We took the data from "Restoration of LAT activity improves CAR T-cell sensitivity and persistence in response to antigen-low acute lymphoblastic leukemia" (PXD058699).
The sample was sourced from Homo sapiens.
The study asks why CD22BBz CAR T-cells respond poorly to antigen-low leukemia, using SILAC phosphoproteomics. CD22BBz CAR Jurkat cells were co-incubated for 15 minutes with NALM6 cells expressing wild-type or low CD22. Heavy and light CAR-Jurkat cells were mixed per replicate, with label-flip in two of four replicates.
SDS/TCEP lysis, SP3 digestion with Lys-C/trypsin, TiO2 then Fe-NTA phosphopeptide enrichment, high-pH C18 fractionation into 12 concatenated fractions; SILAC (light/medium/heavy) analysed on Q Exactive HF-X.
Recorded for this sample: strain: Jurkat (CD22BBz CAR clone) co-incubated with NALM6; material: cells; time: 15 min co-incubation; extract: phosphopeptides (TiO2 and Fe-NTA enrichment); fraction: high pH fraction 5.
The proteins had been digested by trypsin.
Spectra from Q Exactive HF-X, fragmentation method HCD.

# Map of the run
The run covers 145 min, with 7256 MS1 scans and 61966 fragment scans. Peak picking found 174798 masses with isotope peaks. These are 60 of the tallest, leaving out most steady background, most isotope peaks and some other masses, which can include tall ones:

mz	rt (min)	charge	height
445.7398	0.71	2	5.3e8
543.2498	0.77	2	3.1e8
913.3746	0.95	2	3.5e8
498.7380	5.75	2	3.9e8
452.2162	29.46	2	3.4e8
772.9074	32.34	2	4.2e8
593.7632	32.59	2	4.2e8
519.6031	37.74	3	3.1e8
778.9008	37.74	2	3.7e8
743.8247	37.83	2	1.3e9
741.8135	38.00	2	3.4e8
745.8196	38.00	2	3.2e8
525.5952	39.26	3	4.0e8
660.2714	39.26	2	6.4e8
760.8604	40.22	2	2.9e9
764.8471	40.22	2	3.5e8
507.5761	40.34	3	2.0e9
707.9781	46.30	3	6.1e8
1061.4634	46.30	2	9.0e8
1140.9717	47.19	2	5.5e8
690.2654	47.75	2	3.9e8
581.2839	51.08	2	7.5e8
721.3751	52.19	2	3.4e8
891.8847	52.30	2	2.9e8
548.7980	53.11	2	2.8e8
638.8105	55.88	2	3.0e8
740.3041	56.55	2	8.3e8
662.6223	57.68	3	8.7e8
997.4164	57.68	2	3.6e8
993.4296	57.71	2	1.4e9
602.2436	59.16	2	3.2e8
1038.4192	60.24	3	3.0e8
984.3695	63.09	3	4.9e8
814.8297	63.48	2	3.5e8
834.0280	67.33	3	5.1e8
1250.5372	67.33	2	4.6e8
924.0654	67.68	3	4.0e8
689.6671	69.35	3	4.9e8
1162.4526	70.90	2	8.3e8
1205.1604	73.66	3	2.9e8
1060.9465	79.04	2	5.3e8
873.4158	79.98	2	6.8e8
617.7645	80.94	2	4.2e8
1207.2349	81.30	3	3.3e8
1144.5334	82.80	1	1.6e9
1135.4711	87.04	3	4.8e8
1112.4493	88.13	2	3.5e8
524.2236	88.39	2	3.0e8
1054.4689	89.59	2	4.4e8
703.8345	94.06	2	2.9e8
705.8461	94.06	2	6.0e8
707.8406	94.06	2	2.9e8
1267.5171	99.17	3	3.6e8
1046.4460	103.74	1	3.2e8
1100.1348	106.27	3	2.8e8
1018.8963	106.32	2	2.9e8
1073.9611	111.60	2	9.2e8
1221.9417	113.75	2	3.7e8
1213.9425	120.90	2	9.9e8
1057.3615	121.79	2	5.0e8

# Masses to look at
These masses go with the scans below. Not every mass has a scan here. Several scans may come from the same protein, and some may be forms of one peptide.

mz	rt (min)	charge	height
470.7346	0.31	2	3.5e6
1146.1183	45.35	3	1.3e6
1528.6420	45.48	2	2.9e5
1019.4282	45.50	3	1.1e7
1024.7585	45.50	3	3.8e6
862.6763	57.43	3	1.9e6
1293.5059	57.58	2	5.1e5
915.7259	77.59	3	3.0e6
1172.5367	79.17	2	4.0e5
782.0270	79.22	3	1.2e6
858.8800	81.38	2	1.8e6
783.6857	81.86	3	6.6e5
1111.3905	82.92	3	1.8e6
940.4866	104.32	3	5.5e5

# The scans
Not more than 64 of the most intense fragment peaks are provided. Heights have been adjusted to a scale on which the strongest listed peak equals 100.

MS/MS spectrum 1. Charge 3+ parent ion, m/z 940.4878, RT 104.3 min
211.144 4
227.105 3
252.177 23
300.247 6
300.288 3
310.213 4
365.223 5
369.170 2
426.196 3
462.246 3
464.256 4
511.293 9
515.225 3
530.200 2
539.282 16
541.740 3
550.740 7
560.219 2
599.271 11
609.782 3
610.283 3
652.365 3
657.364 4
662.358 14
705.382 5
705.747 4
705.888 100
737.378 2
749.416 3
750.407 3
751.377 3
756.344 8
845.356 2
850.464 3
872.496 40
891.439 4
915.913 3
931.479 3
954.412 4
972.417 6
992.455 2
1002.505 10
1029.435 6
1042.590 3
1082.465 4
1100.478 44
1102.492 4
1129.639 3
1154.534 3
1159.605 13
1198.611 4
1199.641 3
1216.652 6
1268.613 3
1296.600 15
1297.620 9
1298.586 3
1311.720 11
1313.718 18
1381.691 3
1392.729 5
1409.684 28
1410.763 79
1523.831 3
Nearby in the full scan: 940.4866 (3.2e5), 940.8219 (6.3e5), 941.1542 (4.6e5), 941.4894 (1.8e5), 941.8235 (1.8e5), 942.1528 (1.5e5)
Annotated peaks:
m/z 705.888: y14²⁺
m/z 1410.763: y14
m/z 1100.478: b11
m/z 872.496: y8
m/z 1409.684: b14
m/z 252.177: y2
m/z 1313.718: y13
m/z 539.282: int. PPSSGL
m/z 1296.600: b13
m/z 662.358: y6
m/z 599.271: b12²⁺
m/z 1311.720: b14-H3PO4
m/z 1002.505: b11-H3PO4
m/z 756.344: b7
m/z 550.740: b11²⁺
m/z 972.417: b9
m/z 1216.652: y12
m/z 1029.435: b10
m/z 1198.611: b13-H3PO4
m/z 1082.465: b11-H2O
m/z 310.213: int. PVI
m/z 211.144: int. IP
m/z 954.412: b9-H2O
m/z 657.364: y13²⁺
m/z 464.256: y4
m/z 1042.590: y10
m/z 462.246: b5-H3PO4
m/z 1381.691: a14
m/z 515.225: b10²⁺
m/z 541.740: b11-H2O²⁺
m/z 426.196: int. PPSSG
m/z 1523.831: y15
m/z 1129.639: y11
m/z 1199.641: y12-NH3
m/z 560.219: b5
Candidate: AALHS[Phospho]PVSEGAPVIPPSSGLPLPTPDAR[Label:13C(6)]
Assignment confidence: very strong
From: Sphingosine kinase 2 (SPHK2, Q9NRA0)

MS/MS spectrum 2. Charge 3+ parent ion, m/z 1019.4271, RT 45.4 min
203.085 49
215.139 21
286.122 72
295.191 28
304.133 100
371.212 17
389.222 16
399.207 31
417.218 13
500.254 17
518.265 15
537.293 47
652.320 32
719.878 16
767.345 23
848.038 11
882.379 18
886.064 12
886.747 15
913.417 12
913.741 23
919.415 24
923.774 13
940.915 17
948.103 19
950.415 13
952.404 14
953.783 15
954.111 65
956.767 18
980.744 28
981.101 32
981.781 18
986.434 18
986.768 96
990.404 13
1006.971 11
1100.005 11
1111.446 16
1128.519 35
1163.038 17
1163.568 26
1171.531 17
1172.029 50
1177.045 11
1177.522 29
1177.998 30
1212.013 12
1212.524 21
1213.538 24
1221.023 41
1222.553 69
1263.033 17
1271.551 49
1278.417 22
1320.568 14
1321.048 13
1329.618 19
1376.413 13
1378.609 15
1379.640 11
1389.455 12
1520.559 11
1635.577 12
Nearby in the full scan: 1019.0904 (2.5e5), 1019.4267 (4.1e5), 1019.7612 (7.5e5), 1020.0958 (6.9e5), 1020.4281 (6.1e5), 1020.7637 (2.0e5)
Annotated peaks:
m/z 304.133: b3
m/z 986.768: precursor-H3PO4³⁺
m/z 286.122: b3-H2O
m/z 203.085: b2
m/z 1271.551: y23-H3PO4²⁺
m/z 537.293: y5
m/z 1221.023: y22-H3PO4²⁺
m/z 652.320: y6
m/z 399.207: b4-H2O
m/z 295.191: y3
m/z 767.345: y7
m/z 1278.417: y11-H3PO4
m/z 215.139: int. TL
m/z 882.379: y8
m/z 500.254: b5-H2O
m/z 719.878: b14²⁺
m/z 389.222: a4
m/z 518.265: b5
m/z 1378.609: y25-H3PO4²⁺
m/z 1376.413: y11
m/z 417.218: b4
m/z 1635.577: y14-H3PO4
m/z 1520.559: y13-H3PO4
Candidate: MATLTSGGEK[Label:2H(4)]PNK[Label:2H(4)]DLES[Phospho]C[Carbamidomethyl]S[Phospho]DDDNQGSK[Label:2H(4)]
Assignment confidence: very strong
From: G patch domain-containing protein 4 (GPATCH4, Q5T3I0)

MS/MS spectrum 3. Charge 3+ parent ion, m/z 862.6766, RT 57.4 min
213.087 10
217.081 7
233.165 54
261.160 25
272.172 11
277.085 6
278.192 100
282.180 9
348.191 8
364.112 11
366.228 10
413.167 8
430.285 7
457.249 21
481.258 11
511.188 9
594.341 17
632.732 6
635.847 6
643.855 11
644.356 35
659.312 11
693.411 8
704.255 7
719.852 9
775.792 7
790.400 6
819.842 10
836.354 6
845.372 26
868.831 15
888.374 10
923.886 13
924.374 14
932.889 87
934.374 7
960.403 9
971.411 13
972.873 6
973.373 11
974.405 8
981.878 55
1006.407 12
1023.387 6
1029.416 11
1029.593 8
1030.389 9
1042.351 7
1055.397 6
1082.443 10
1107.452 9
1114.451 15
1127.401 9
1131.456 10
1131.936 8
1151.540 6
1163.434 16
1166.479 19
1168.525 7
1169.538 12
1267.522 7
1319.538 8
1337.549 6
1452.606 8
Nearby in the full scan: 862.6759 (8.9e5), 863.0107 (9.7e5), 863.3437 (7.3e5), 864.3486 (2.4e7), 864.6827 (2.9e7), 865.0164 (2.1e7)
Annotated peaks:
m/z 932.889: y17-H3PO4²⁺
m/z 981.878: y17²⁺
m/z 233.165: a2
m/z 845.372: y7
m/z 261.160: b2
m/z 457.249: y3
m/z 1166.479: y10-H3PO4
m/z 1163.434: y20²⁺
m/z 1114.451: y20-H3PO4²⁺
m/z 868.831: y15²⁺
m/z 1006.407: y18-H3PO4²⁺
m/z 659.312: y5
m/z 1029.416: y9-H3PO4
m/z 973.373: y17-NH3²⁺
m/z 819.842: y15-H3PO4²⁺
m/z 960.403: y8
m/z 1127.401: y9
m/z 511.188: int. FSEM[Oxidation]
m/z 348.191: b3
m/z 413.167: int. PEGE
m/z 1452.606: y13-H3PO4
m/z 217.081: int. SE
m/z 775.792: y13²⁺
m/z 1055.397: y18²⁺
m/z 632.732: y10²⁺
m/z 277.085: int. EM[Oxidation]
m/z 972.873: y17-H2O²⁺
Candidate: IFSEM[Oxidation]PEGESAQHS[Phospho]DGESDFER[Label:13C(6)]
Assignment confidence: very strong
From: Zinc finger and SCAN domain-containing protein 2 (ZSCAN2, Q7Z7L9)

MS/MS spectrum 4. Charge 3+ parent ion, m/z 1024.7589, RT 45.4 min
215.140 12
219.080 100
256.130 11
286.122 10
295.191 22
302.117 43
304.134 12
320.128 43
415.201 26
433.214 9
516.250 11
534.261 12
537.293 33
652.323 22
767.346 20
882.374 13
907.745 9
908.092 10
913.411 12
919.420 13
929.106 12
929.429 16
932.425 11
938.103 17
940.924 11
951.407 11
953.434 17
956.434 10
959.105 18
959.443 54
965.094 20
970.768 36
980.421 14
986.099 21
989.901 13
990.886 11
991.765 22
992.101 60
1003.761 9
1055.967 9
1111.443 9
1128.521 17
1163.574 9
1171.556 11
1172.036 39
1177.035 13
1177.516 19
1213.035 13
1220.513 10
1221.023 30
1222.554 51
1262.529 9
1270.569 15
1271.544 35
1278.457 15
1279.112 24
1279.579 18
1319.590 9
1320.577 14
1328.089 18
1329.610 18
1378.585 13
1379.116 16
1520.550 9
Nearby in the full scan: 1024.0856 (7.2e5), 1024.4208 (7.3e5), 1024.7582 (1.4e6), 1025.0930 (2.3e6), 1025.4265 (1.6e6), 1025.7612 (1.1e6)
Compared with scan 2, this peptide measures about 16.00 Da heavier. Recurring here: scan 2's y3, y5, y6, y7 and y8. Shifted by that mass: that scan's b2 to 219.080, b3 to 320.128, b4 to 433.214, b5 to 534.261.
Annotated peaks:
m/z 219.080: b2
m/z 992.101: precursor-H3PO4³⁺
m/z 302.117: b3-H2O
m/z 320.128: b3
m/z 1271.544: y23-H3PO4²⁺
m/z 537.293: y5
m/z 1221.023: y22-H3PO4²⁺
m/z 415.201: b4-H2O
m/z 652.323: y6
m/z 295.191: y3
m/z 767.346: y7
m/z 1177.516: y21-H3PO4²⁺
m/z 1328.089: y24-H3PO4²⁺
m/z 882.374: y8
m/z 989.901: y17-H3PO4²⁺
m/z 215.140: int. TL
m/z 534.261: b5
m/z 256.130: b3-CH4SO
m/z 932.425: b17²⁺
m/z 951.407: y9-H3PO4
m/z 516.250: b5-H2O
m/z 1055.967: y18-H3PO4²⁺
m/z 433.214: b4
m/z 1520.550: y13-H3PO4
Candidate: M[Oxidation]ATLTSGGEK[Label:2H(4)]PNK[Label:2H(4)]DLES[Phospho]C[Carbamidomethyl]S[Phospho]DDDNQGSK[Label:2H(4)]
Assignment confidence: very strong
From: G patch domain-containing protein 4 (GPATCH4, Q5T3I0)

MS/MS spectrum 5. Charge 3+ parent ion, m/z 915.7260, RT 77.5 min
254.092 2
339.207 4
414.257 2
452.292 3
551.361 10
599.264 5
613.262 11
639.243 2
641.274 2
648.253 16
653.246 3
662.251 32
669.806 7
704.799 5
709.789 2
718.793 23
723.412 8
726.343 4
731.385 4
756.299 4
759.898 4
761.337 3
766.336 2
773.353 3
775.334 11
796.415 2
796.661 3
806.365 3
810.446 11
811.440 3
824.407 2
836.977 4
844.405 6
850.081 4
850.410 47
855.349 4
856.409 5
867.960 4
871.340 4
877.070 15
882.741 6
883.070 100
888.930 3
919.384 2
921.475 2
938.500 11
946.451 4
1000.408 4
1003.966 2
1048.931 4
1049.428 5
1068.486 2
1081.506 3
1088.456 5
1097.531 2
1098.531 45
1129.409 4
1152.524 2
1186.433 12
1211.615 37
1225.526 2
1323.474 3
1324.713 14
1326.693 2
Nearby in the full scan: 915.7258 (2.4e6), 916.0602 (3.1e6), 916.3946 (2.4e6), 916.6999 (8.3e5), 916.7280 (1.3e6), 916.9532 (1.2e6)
Annotated peaks:
m/z 883.070: precursor-H3PO4³⁺
m/z 1098.531: y10
m/z 1211.615: y11
m/z 662.251: b11-H3PO4²⁺
m/z 718.793: b12-H3PO4²⁺
m/z 1324.713: y12
m/z 1186.433: b10-H3PO4
m/z 810.446: y8
m/z 938.500: y9
m/z 775.334: b13-H3PO4²⁺
m/z 551.361: y5
m/z 723.412: y7
m/z 1049.428: b18-H3PO4²⁺ isotope
m/z 871.340: b7-H3PO4
m/z 1129.409: b9-H3PO4
m/z 731.385: y13²⁺
m/z 339.207: y3
m/z 756.299: b6-H3PO4
m/z 759.898: y14²⁺
m/z 855.349: b14-H3PO4²⁺
m/z 946.451: y17²⁺
m/z 1048.931: b18-H3PO4²⁺
m/z 888.930: y16²⁺
m/z 1081.506: y10-NH3
m/z 452.292: y4
m/z 1152.524: y21-H3PO4²⁺
m/z 641.274: b5-H3PO4
m/z 1003.966: y18²⁺
m/z 919.384: b15-H3PO4²⁺
m/z 1068.486: y19²⁺
m/z 921.475: y9-NH3
m/z 824.407: y15²⁺
Candidate: T[Phospho]R[Label:13C(6)]S[Phospho]VEDDEEGHLIC[Carbamidomethyl]QSGDVLSAR[Label:13C(6)]
Assignment confidence: very strong
From: Dual specificity protein kinase CLK1 (CLK1, P49759)

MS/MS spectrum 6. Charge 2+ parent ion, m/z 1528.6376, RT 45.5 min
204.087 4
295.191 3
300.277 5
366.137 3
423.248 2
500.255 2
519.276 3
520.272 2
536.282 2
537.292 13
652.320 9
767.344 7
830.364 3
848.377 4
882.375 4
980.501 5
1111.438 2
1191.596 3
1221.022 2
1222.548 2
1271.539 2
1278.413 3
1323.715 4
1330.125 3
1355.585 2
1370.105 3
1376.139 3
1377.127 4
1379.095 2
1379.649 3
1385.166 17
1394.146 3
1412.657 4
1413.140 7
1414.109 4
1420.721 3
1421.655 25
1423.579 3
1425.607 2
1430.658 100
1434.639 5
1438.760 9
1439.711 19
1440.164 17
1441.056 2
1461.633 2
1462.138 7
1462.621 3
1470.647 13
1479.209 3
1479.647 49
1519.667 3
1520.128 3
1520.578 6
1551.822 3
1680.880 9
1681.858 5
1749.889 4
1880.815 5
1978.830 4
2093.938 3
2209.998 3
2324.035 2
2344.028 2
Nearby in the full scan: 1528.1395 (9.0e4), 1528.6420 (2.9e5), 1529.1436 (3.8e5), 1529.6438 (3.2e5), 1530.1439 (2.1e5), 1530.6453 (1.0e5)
Same neutral mass as scan 2, in a different charge state and at about the same time. The peaks in common include that scan's y3, y5, y6, y7 and y8.
Annotated peaks:
m/z 1479.647: precursor-H3PO4²⁺
m/z 537.292: y5
m/z 652.320: y6
m/z 1438.760: b14
m/z 1680.880: b16
m/z 767.344: y7
m/z 980.501: b10
m/z 1323.715: b13
m/z 1749.889: b17-H3PO4
m/z 1414.109: y26-H3PO4²⁺
m/z 882.375: y8
m/z 848.377: b9
m/z 1191.596: b12
m/z 1551.822: b15
m/z 1520.128: precursor-NH3²⁺
m/z 1278.413: y11-H3PO4
m/z 519.276: y5-H2O
m/z 1420.721: b14-H2O
m/z 295.191: y3
m/z 830.364: b9-H2O
m/z 1271.539: y23-H3PO4²⁺
m/z 1111.438: y10-H3PO4
m/z 1221.022: y22-H3PO4²⁺
m/z 423.248: y4
m/z 500.255: b5-H2O
m/z 520.272: y5-NH3
Candidate: MATLTSGGEK[Label:2H(4)]PNK[Label:2H(4)]DLES[Phospho]C[Carbamidomethyl]S[Phospho]DDDNQGSK[Label:2H(4)]
Assignment confidence: very strong
From: G patch domain-containing protein 4 (GPATCH4, Q5T3I0)

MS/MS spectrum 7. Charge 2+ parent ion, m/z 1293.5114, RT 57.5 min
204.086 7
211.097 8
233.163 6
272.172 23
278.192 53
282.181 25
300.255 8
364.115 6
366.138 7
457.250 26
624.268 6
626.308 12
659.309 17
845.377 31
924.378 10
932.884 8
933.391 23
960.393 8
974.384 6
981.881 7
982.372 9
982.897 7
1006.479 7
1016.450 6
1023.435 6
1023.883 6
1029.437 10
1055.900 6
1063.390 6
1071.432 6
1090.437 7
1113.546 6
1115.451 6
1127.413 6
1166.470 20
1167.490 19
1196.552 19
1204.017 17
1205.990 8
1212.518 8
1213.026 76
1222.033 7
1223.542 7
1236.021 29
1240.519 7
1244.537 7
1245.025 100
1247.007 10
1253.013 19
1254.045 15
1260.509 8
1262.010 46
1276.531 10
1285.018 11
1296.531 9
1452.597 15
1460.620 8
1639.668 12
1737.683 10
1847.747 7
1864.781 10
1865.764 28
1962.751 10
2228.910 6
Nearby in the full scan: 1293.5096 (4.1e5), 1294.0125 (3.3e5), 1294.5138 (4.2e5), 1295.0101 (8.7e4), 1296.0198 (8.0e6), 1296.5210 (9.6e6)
Same neutral mass as scan 3, at another charge and at about the same time. The peaks in common include that scan's y3, y5, y7, y8, y9 and y17²⁺.
Annotated peaks:
m/z 845.377: y7
m/z 457.250: y3
m/z 1166.470: y10-H3PO4
m/z 659.309: y5
m/z 1452.597: y13-H3PO4
m/z 1285.018: precursor-NH3²⁺
m/z 1864.781: y17-H3PO4
m/z 1029.437: y9-H3PO4
m/z 1962.751: y17
m/z 932.884: y17-H3PO4²⁺
m/z 960.393: y8
m/z 1244.537: precursor-H3PO4²⁺
m/z 981.881: y17²⁺
m/z 624.268: b5
m/z 364.115: int. SEM[Oxidation]
m/z 1127.413: y9
m/z 233.163: a2
Candidate: IFSEM[Oxidation]PEGESAQHS[Phospho]DGESDFER[Label:13C(6)]
Assignment confidence: strong
From: Zinc finger and SCAN domain-containing protein 2 (ZSCAN2, Q7Z7L9)

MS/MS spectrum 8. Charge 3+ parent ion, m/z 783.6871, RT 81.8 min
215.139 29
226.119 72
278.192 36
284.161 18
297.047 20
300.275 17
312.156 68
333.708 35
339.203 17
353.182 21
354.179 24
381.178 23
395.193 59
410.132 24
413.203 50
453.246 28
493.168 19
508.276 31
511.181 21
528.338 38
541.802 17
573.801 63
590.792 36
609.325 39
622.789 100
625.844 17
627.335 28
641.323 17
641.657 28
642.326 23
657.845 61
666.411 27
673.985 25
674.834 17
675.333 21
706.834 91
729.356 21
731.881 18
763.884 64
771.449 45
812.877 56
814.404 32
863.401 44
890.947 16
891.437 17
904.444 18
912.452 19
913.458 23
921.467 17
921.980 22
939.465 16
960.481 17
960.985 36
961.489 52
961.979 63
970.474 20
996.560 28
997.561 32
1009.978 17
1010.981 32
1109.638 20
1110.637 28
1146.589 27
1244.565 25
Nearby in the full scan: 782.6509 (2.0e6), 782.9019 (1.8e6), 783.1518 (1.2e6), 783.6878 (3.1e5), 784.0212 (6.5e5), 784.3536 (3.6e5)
Annotated peaks:
m/z 622.789: y10²⁺
m/z 706.834: y12²⁺
m/z 312.156: b3-H3PO4
m/z 763.884: y14-H3PO4²⁺
m/z 573.801: y10-H3PO4²⁺
m/z 657.845: y12-H3PO4²⁺
m/z 812.877: y14²⁺
m/z 413.203: b4-H3PO4
m/z 863.401: y15²⁺
m/z 609.325: y11-H3PO4²⁺
m/z 528.338: y4
m/z 590.792: y10-CH4SO²⁺
m/z 814.404: y15-H3PO4²⁺
m/z 215.139: int. LT
m/z 627.335: b6-H3PO4
m/z 1146.589: y10-H3PO4
m/z 1244.565: y10
m/z 410.132: b3
m/z 381.178: int. PDPA
m/z 675.333: y12-CH4SO²⁺ isotope
m/z 511.181: b4
m/z 297.047: b2
m/z 970.474: y17²⁺
m/z 493.168: b4-H2O
m/z 674.834: y12-CH4SO²⁺
m/z 921.467: y17-H3PO4²⁺
Candidate: S[Phospho]ELTLTPDPAPPM[Oxidation]AHS[Phospho]PLHR[Label:13C(6)]
Assignment confidence: strong
From: Sphingosine kinase 2 (SPHK2, Q9NRA0)

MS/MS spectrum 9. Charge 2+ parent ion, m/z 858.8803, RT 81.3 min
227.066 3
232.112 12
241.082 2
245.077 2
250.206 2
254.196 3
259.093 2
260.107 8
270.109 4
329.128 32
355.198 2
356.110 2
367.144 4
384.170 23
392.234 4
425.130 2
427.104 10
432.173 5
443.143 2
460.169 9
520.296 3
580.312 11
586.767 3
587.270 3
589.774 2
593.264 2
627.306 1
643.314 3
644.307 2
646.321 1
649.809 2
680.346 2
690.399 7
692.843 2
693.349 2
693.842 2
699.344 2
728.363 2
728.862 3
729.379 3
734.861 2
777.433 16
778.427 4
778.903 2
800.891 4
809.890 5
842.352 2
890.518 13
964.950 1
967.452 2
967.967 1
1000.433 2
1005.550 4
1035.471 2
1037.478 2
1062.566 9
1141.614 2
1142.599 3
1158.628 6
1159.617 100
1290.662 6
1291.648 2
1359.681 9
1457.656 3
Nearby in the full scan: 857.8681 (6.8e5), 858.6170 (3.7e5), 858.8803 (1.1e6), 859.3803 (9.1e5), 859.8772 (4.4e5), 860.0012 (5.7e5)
Annotated peaks:
m/z 1159.617: y12
m/z 329.128: b3-H3PO4
m/z 777.433: y8
m/z 890.518: y9
m/z 232.112: a2
m/z 580.312: y12²⁺
m/z 427.104: b3
m/z 1062.566: y11
m/z 1359.681: y14-H3PO4
m/z 460.169: b4-H3PO4
m/z 260.107: b2
m/z 690.399: y7
m/z 1290.662: y13
m/z 809.890: precursor-H3PO4²⁺
m/z 392.234: y4
m/z 1005.550: y10
m/z 270.109: int. PGD
m/z 520.296: y5
m/z 1457.656: y14
m/z 1142.599: y12-NH3
m/z 680.346: y14-H3PO4²⁺
m/z 842.352: b8-H3PO4
m/z 1141.614: y12-H2O
Candidate: C[Carbamidomethyl]VS[Phospho]MPGDISGLQGGPR[Label:13C(6)]
Assignment confidence: very strong
From: Patatin-like phospholipase domain-containing protein 6 (PNPLA6, Q8IY17)

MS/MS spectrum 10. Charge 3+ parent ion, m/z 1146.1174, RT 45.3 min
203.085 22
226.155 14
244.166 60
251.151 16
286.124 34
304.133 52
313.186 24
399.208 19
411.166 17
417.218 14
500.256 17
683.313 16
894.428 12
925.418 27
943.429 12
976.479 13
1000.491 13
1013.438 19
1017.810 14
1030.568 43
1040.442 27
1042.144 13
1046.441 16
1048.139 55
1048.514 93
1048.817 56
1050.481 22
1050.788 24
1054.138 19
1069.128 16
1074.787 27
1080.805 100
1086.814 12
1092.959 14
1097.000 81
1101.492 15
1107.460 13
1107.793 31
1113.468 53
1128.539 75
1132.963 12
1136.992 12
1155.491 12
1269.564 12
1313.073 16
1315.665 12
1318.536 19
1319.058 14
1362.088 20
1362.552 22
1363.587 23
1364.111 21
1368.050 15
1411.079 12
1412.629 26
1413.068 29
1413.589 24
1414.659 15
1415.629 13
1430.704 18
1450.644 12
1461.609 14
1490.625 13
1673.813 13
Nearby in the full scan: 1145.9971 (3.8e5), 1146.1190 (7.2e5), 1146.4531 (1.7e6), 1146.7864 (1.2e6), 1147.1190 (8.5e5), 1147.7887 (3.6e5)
Compared with scan 2, the neutral mass is about 380.07 Da heavier. Recurring here: scan 2's b2, b3 and b4.
Annotated peaks:
m/z 244.166: y2
m/z 1113.468: precursor-H3PO4³⁺
m/z 304.133: b3
m/z 286.124: b3-H2O
m/z 1040.442: y9
m/z 925.418: y8
m/z 313.186: y3-H3PO4
m/z 203.085: b2
m/z 399.208: b4-H2O
m/z 1430.704: b14
m/z 500.256: b5-H2O
m/z 411.166: y3
m/z 683.313: y6
m/z 417.218: b4
m/z 226.155: y2-H2O
m/z 976.479: b10
m/z 1315.665: b13
Candidate: MATLTSGGEKPNKDLES[Phospho]C[Carbamidomethyl]S[Phospho]DDDNQGSKS[Phospho]PK
Assignment confidence: moderate
From: G patch domain-containing protein 4 (GPATCH4, Q5T3I0), if the peptide is right

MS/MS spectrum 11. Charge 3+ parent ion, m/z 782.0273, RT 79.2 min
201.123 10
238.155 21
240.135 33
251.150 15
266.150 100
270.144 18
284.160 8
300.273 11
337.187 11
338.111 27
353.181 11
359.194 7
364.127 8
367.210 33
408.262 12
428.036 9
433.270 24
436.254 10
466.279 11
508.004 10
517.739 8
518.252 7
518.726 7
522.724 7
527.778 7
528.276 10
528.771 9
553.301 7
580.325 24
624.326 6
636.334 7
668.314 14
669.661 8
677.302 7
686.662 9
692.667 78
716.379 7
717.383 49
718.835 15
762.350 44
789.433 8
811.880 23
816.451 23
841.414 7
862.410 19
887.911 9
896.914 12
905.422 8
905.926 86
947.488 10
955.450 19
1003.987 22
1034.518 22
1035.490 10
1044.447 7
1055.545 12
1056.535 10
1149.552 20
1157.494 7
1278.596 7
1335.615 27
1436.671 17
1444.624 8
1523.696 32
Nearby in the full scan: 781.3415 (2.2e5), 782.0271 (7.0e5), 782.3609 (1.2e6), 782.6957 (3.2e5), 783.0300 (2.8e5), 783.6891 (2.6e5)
Annotated peaks:
m/z 266.150: int. PVS-H2O
m/z 905.926: y17²⁺
m/z 717.383: y6
m/z 762.350: y14²⁺
m/z 240.135: b3-H3PO4
m/z 367.210: y3
m/z 1523.696: y14
m/z 338.111: b3
m/z 1335.615: y12
m/z 580.325: y5
m/z 811.880: y15²⁺
m/z 816.451: y7
m/z 1034.518: y9
m/z 1003.987: y19²⁺
m/z 1149.552: y10
m/z 862.410: y16²⁺
m/z 955.450: y18²⁺
m/z 1436.671: y13
m/z 718.835: y13²⁺
m/z 668.314: y12²⁺
m/z 896.914: y17-H2O²⁺
m/z 466.279: y4
m/z 337.187: b4-H3PO4
m/z 201.123: int. TV
m/z 947.488: y8
m/z 436.254: b5-H3PO4
m/z 284.160: int. PVS
m/z 669.661: y19³⁺
m/z 364.127: int. S[Phospho]PV
m/z 1278.596: y11
m/z 359.194: y6²⁺
Candidate: GLS[Phospho]PVSTVSTGEDSMVHNVSEK[Label:2H(4)]
Assignment confidence: very strong
From: Zinc finger protein 473 (ZNF473, Q8WTR7)

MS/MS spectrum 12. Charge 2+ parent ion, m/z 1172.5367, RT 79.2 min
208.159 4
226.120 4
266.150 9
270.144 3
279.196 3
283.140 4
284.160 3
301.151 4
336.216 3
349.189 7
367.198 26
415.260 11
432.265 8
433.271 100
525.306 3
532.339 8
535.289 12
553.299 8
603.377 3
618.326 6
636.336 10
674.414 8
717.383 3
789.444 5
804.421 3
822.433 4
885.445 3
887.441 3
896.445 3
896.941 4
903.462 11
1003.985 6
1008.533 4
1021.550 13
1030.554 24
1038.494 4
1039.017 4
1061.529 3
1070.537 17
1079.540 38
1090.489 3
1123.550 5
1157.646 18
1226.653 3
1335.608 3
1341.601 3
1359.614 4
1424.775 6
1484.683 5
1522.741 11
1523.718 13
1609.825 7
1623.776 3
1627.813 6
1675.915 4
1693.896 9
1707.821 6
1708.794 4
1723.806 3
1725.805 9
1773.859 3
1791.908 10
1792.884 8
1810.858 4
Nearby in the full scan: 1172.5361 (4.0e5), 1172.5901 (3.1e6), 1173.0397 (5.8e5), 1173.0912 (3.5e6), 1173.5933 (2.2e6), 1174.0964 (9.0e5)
The same neutral mass as scan 11, in a different charge state and at about the same time. Recurring here: scan 11's y6, y12, y14 and y19²⁺.
Annotated peaks:
m/z 1523.718: y14
m/z 1003.985: y19²⁺
m/z 1123.550: precursor-H3PO4²⁺
m/z 1810.858: y17
m/z 1038.494: y20-H3PO4²⁺
m/z 717.383: y6
m/z 1335.608: y12
m/z 1723.806: y16
Candidate: GLS[Phospho]PVSTVSTGEDSMVHNVSEK[Label:2H(4)]
Assignment confidence: moderate
From: Zinc finger protein 473 (ZNF473, Q8WTR7), if the peptide is right

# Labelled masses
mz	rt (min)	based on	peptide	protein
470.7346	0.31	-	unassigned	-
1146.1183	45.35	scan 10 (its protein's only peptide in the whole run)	MATLTSGGEKPNKDLES[Phospho]C[Carbamidomethyl]S[Phospho]DDDNQGSKS[Phospho]PK (uncertain)	GPATCH4, if the peptide is right (rests on one peptide)
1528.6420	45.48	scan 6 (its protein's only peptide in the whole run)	MATLTSGGEK[Label:2H(4)]PNK[Label:2H(4)]DLES[Phospho]C[Carbamidomethyl]S[Phospho]DDDNQGSK[Label:2H(4)]	GPATCH4 (rests on one peptide)
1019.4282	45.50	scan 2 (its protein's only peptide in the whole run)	MATLTSGGEK[Label:2H(4)]PNK[Label:2H(4)]DLES[Phospho]C[Carbamidomethyl]S[Phospho]DDDNQGSK[Label:2H(4)]	GPATCH4 (rests on one peptide)
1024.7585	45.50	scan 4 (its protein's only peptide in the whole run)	M[Oxidation]ATLTSGGEK[Label:2H(4)]PNK[Label:2H(4)]DLES[Phospho]C[Carbamidomethyl]S[Phospho]DDDNQGSK[Label:2H(4)]	GPATCH4 (rests on one peptide)
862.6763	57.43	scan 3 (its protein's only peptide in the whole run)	IFSEM[Oxidation]PEGESAQHS[Phospho]DGESDFER[Label:13C(6)]	ZSCAN2 (rests on one peptide)
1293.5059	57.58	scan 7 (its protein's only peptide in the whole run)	IFSEM[Oxidation]PEGESAQHS[Phospho]DGESDFER[Label:13C(6)]	ZSCAN2 (rests on one peptide)
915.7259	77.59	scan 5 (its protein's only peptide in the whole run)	T[Phospho]R[Label:13C(6)]S[Phospho]VEDDEEGHLIC[Carbamidomethyl]QSGDVLSAR[Label:13C(6)]	CLK1 (rests on one peptide)
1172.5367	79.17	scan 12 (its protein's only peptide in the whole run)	GLS[Phospho]PVSTVSTGEDSMVHNVSEK[Label:2H(4)] (uncertain)	ZNF473, if the peptide is right (rests on one peptide)
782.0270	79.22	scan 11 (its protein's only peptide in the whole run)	GLS[Phospho]PVSTVSTGEDSMVHNVSEK[Label:2H(4)]	ZNF473 (rests on one peptide)
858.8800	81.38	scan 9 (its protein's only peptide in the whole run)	C[Carbamidomethyl]VS[Phospho]MPGDISGLQGGPR[Label:13C(6)]	PNPLA6 (rests on one peptide)
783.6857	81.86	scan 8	S[Phospho]ELTLTPDPAPPM[Oxidation]AHS[Phospho]PLHR[Label:13C(6)]	SPHK2
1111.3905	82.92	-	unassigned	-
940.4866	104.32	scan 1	AALHS[Phospho]PVSEGAPVIPPSSGLPLPTPDAR[Label:13C(6)]	SPHK2

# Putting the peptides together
- Scans 1 and 8: 2 peptides of Sphingosine kinase 2 (SPHK2, Q9NRA0). These scans cover residues 399-418 and 480-507 of its 654 residues.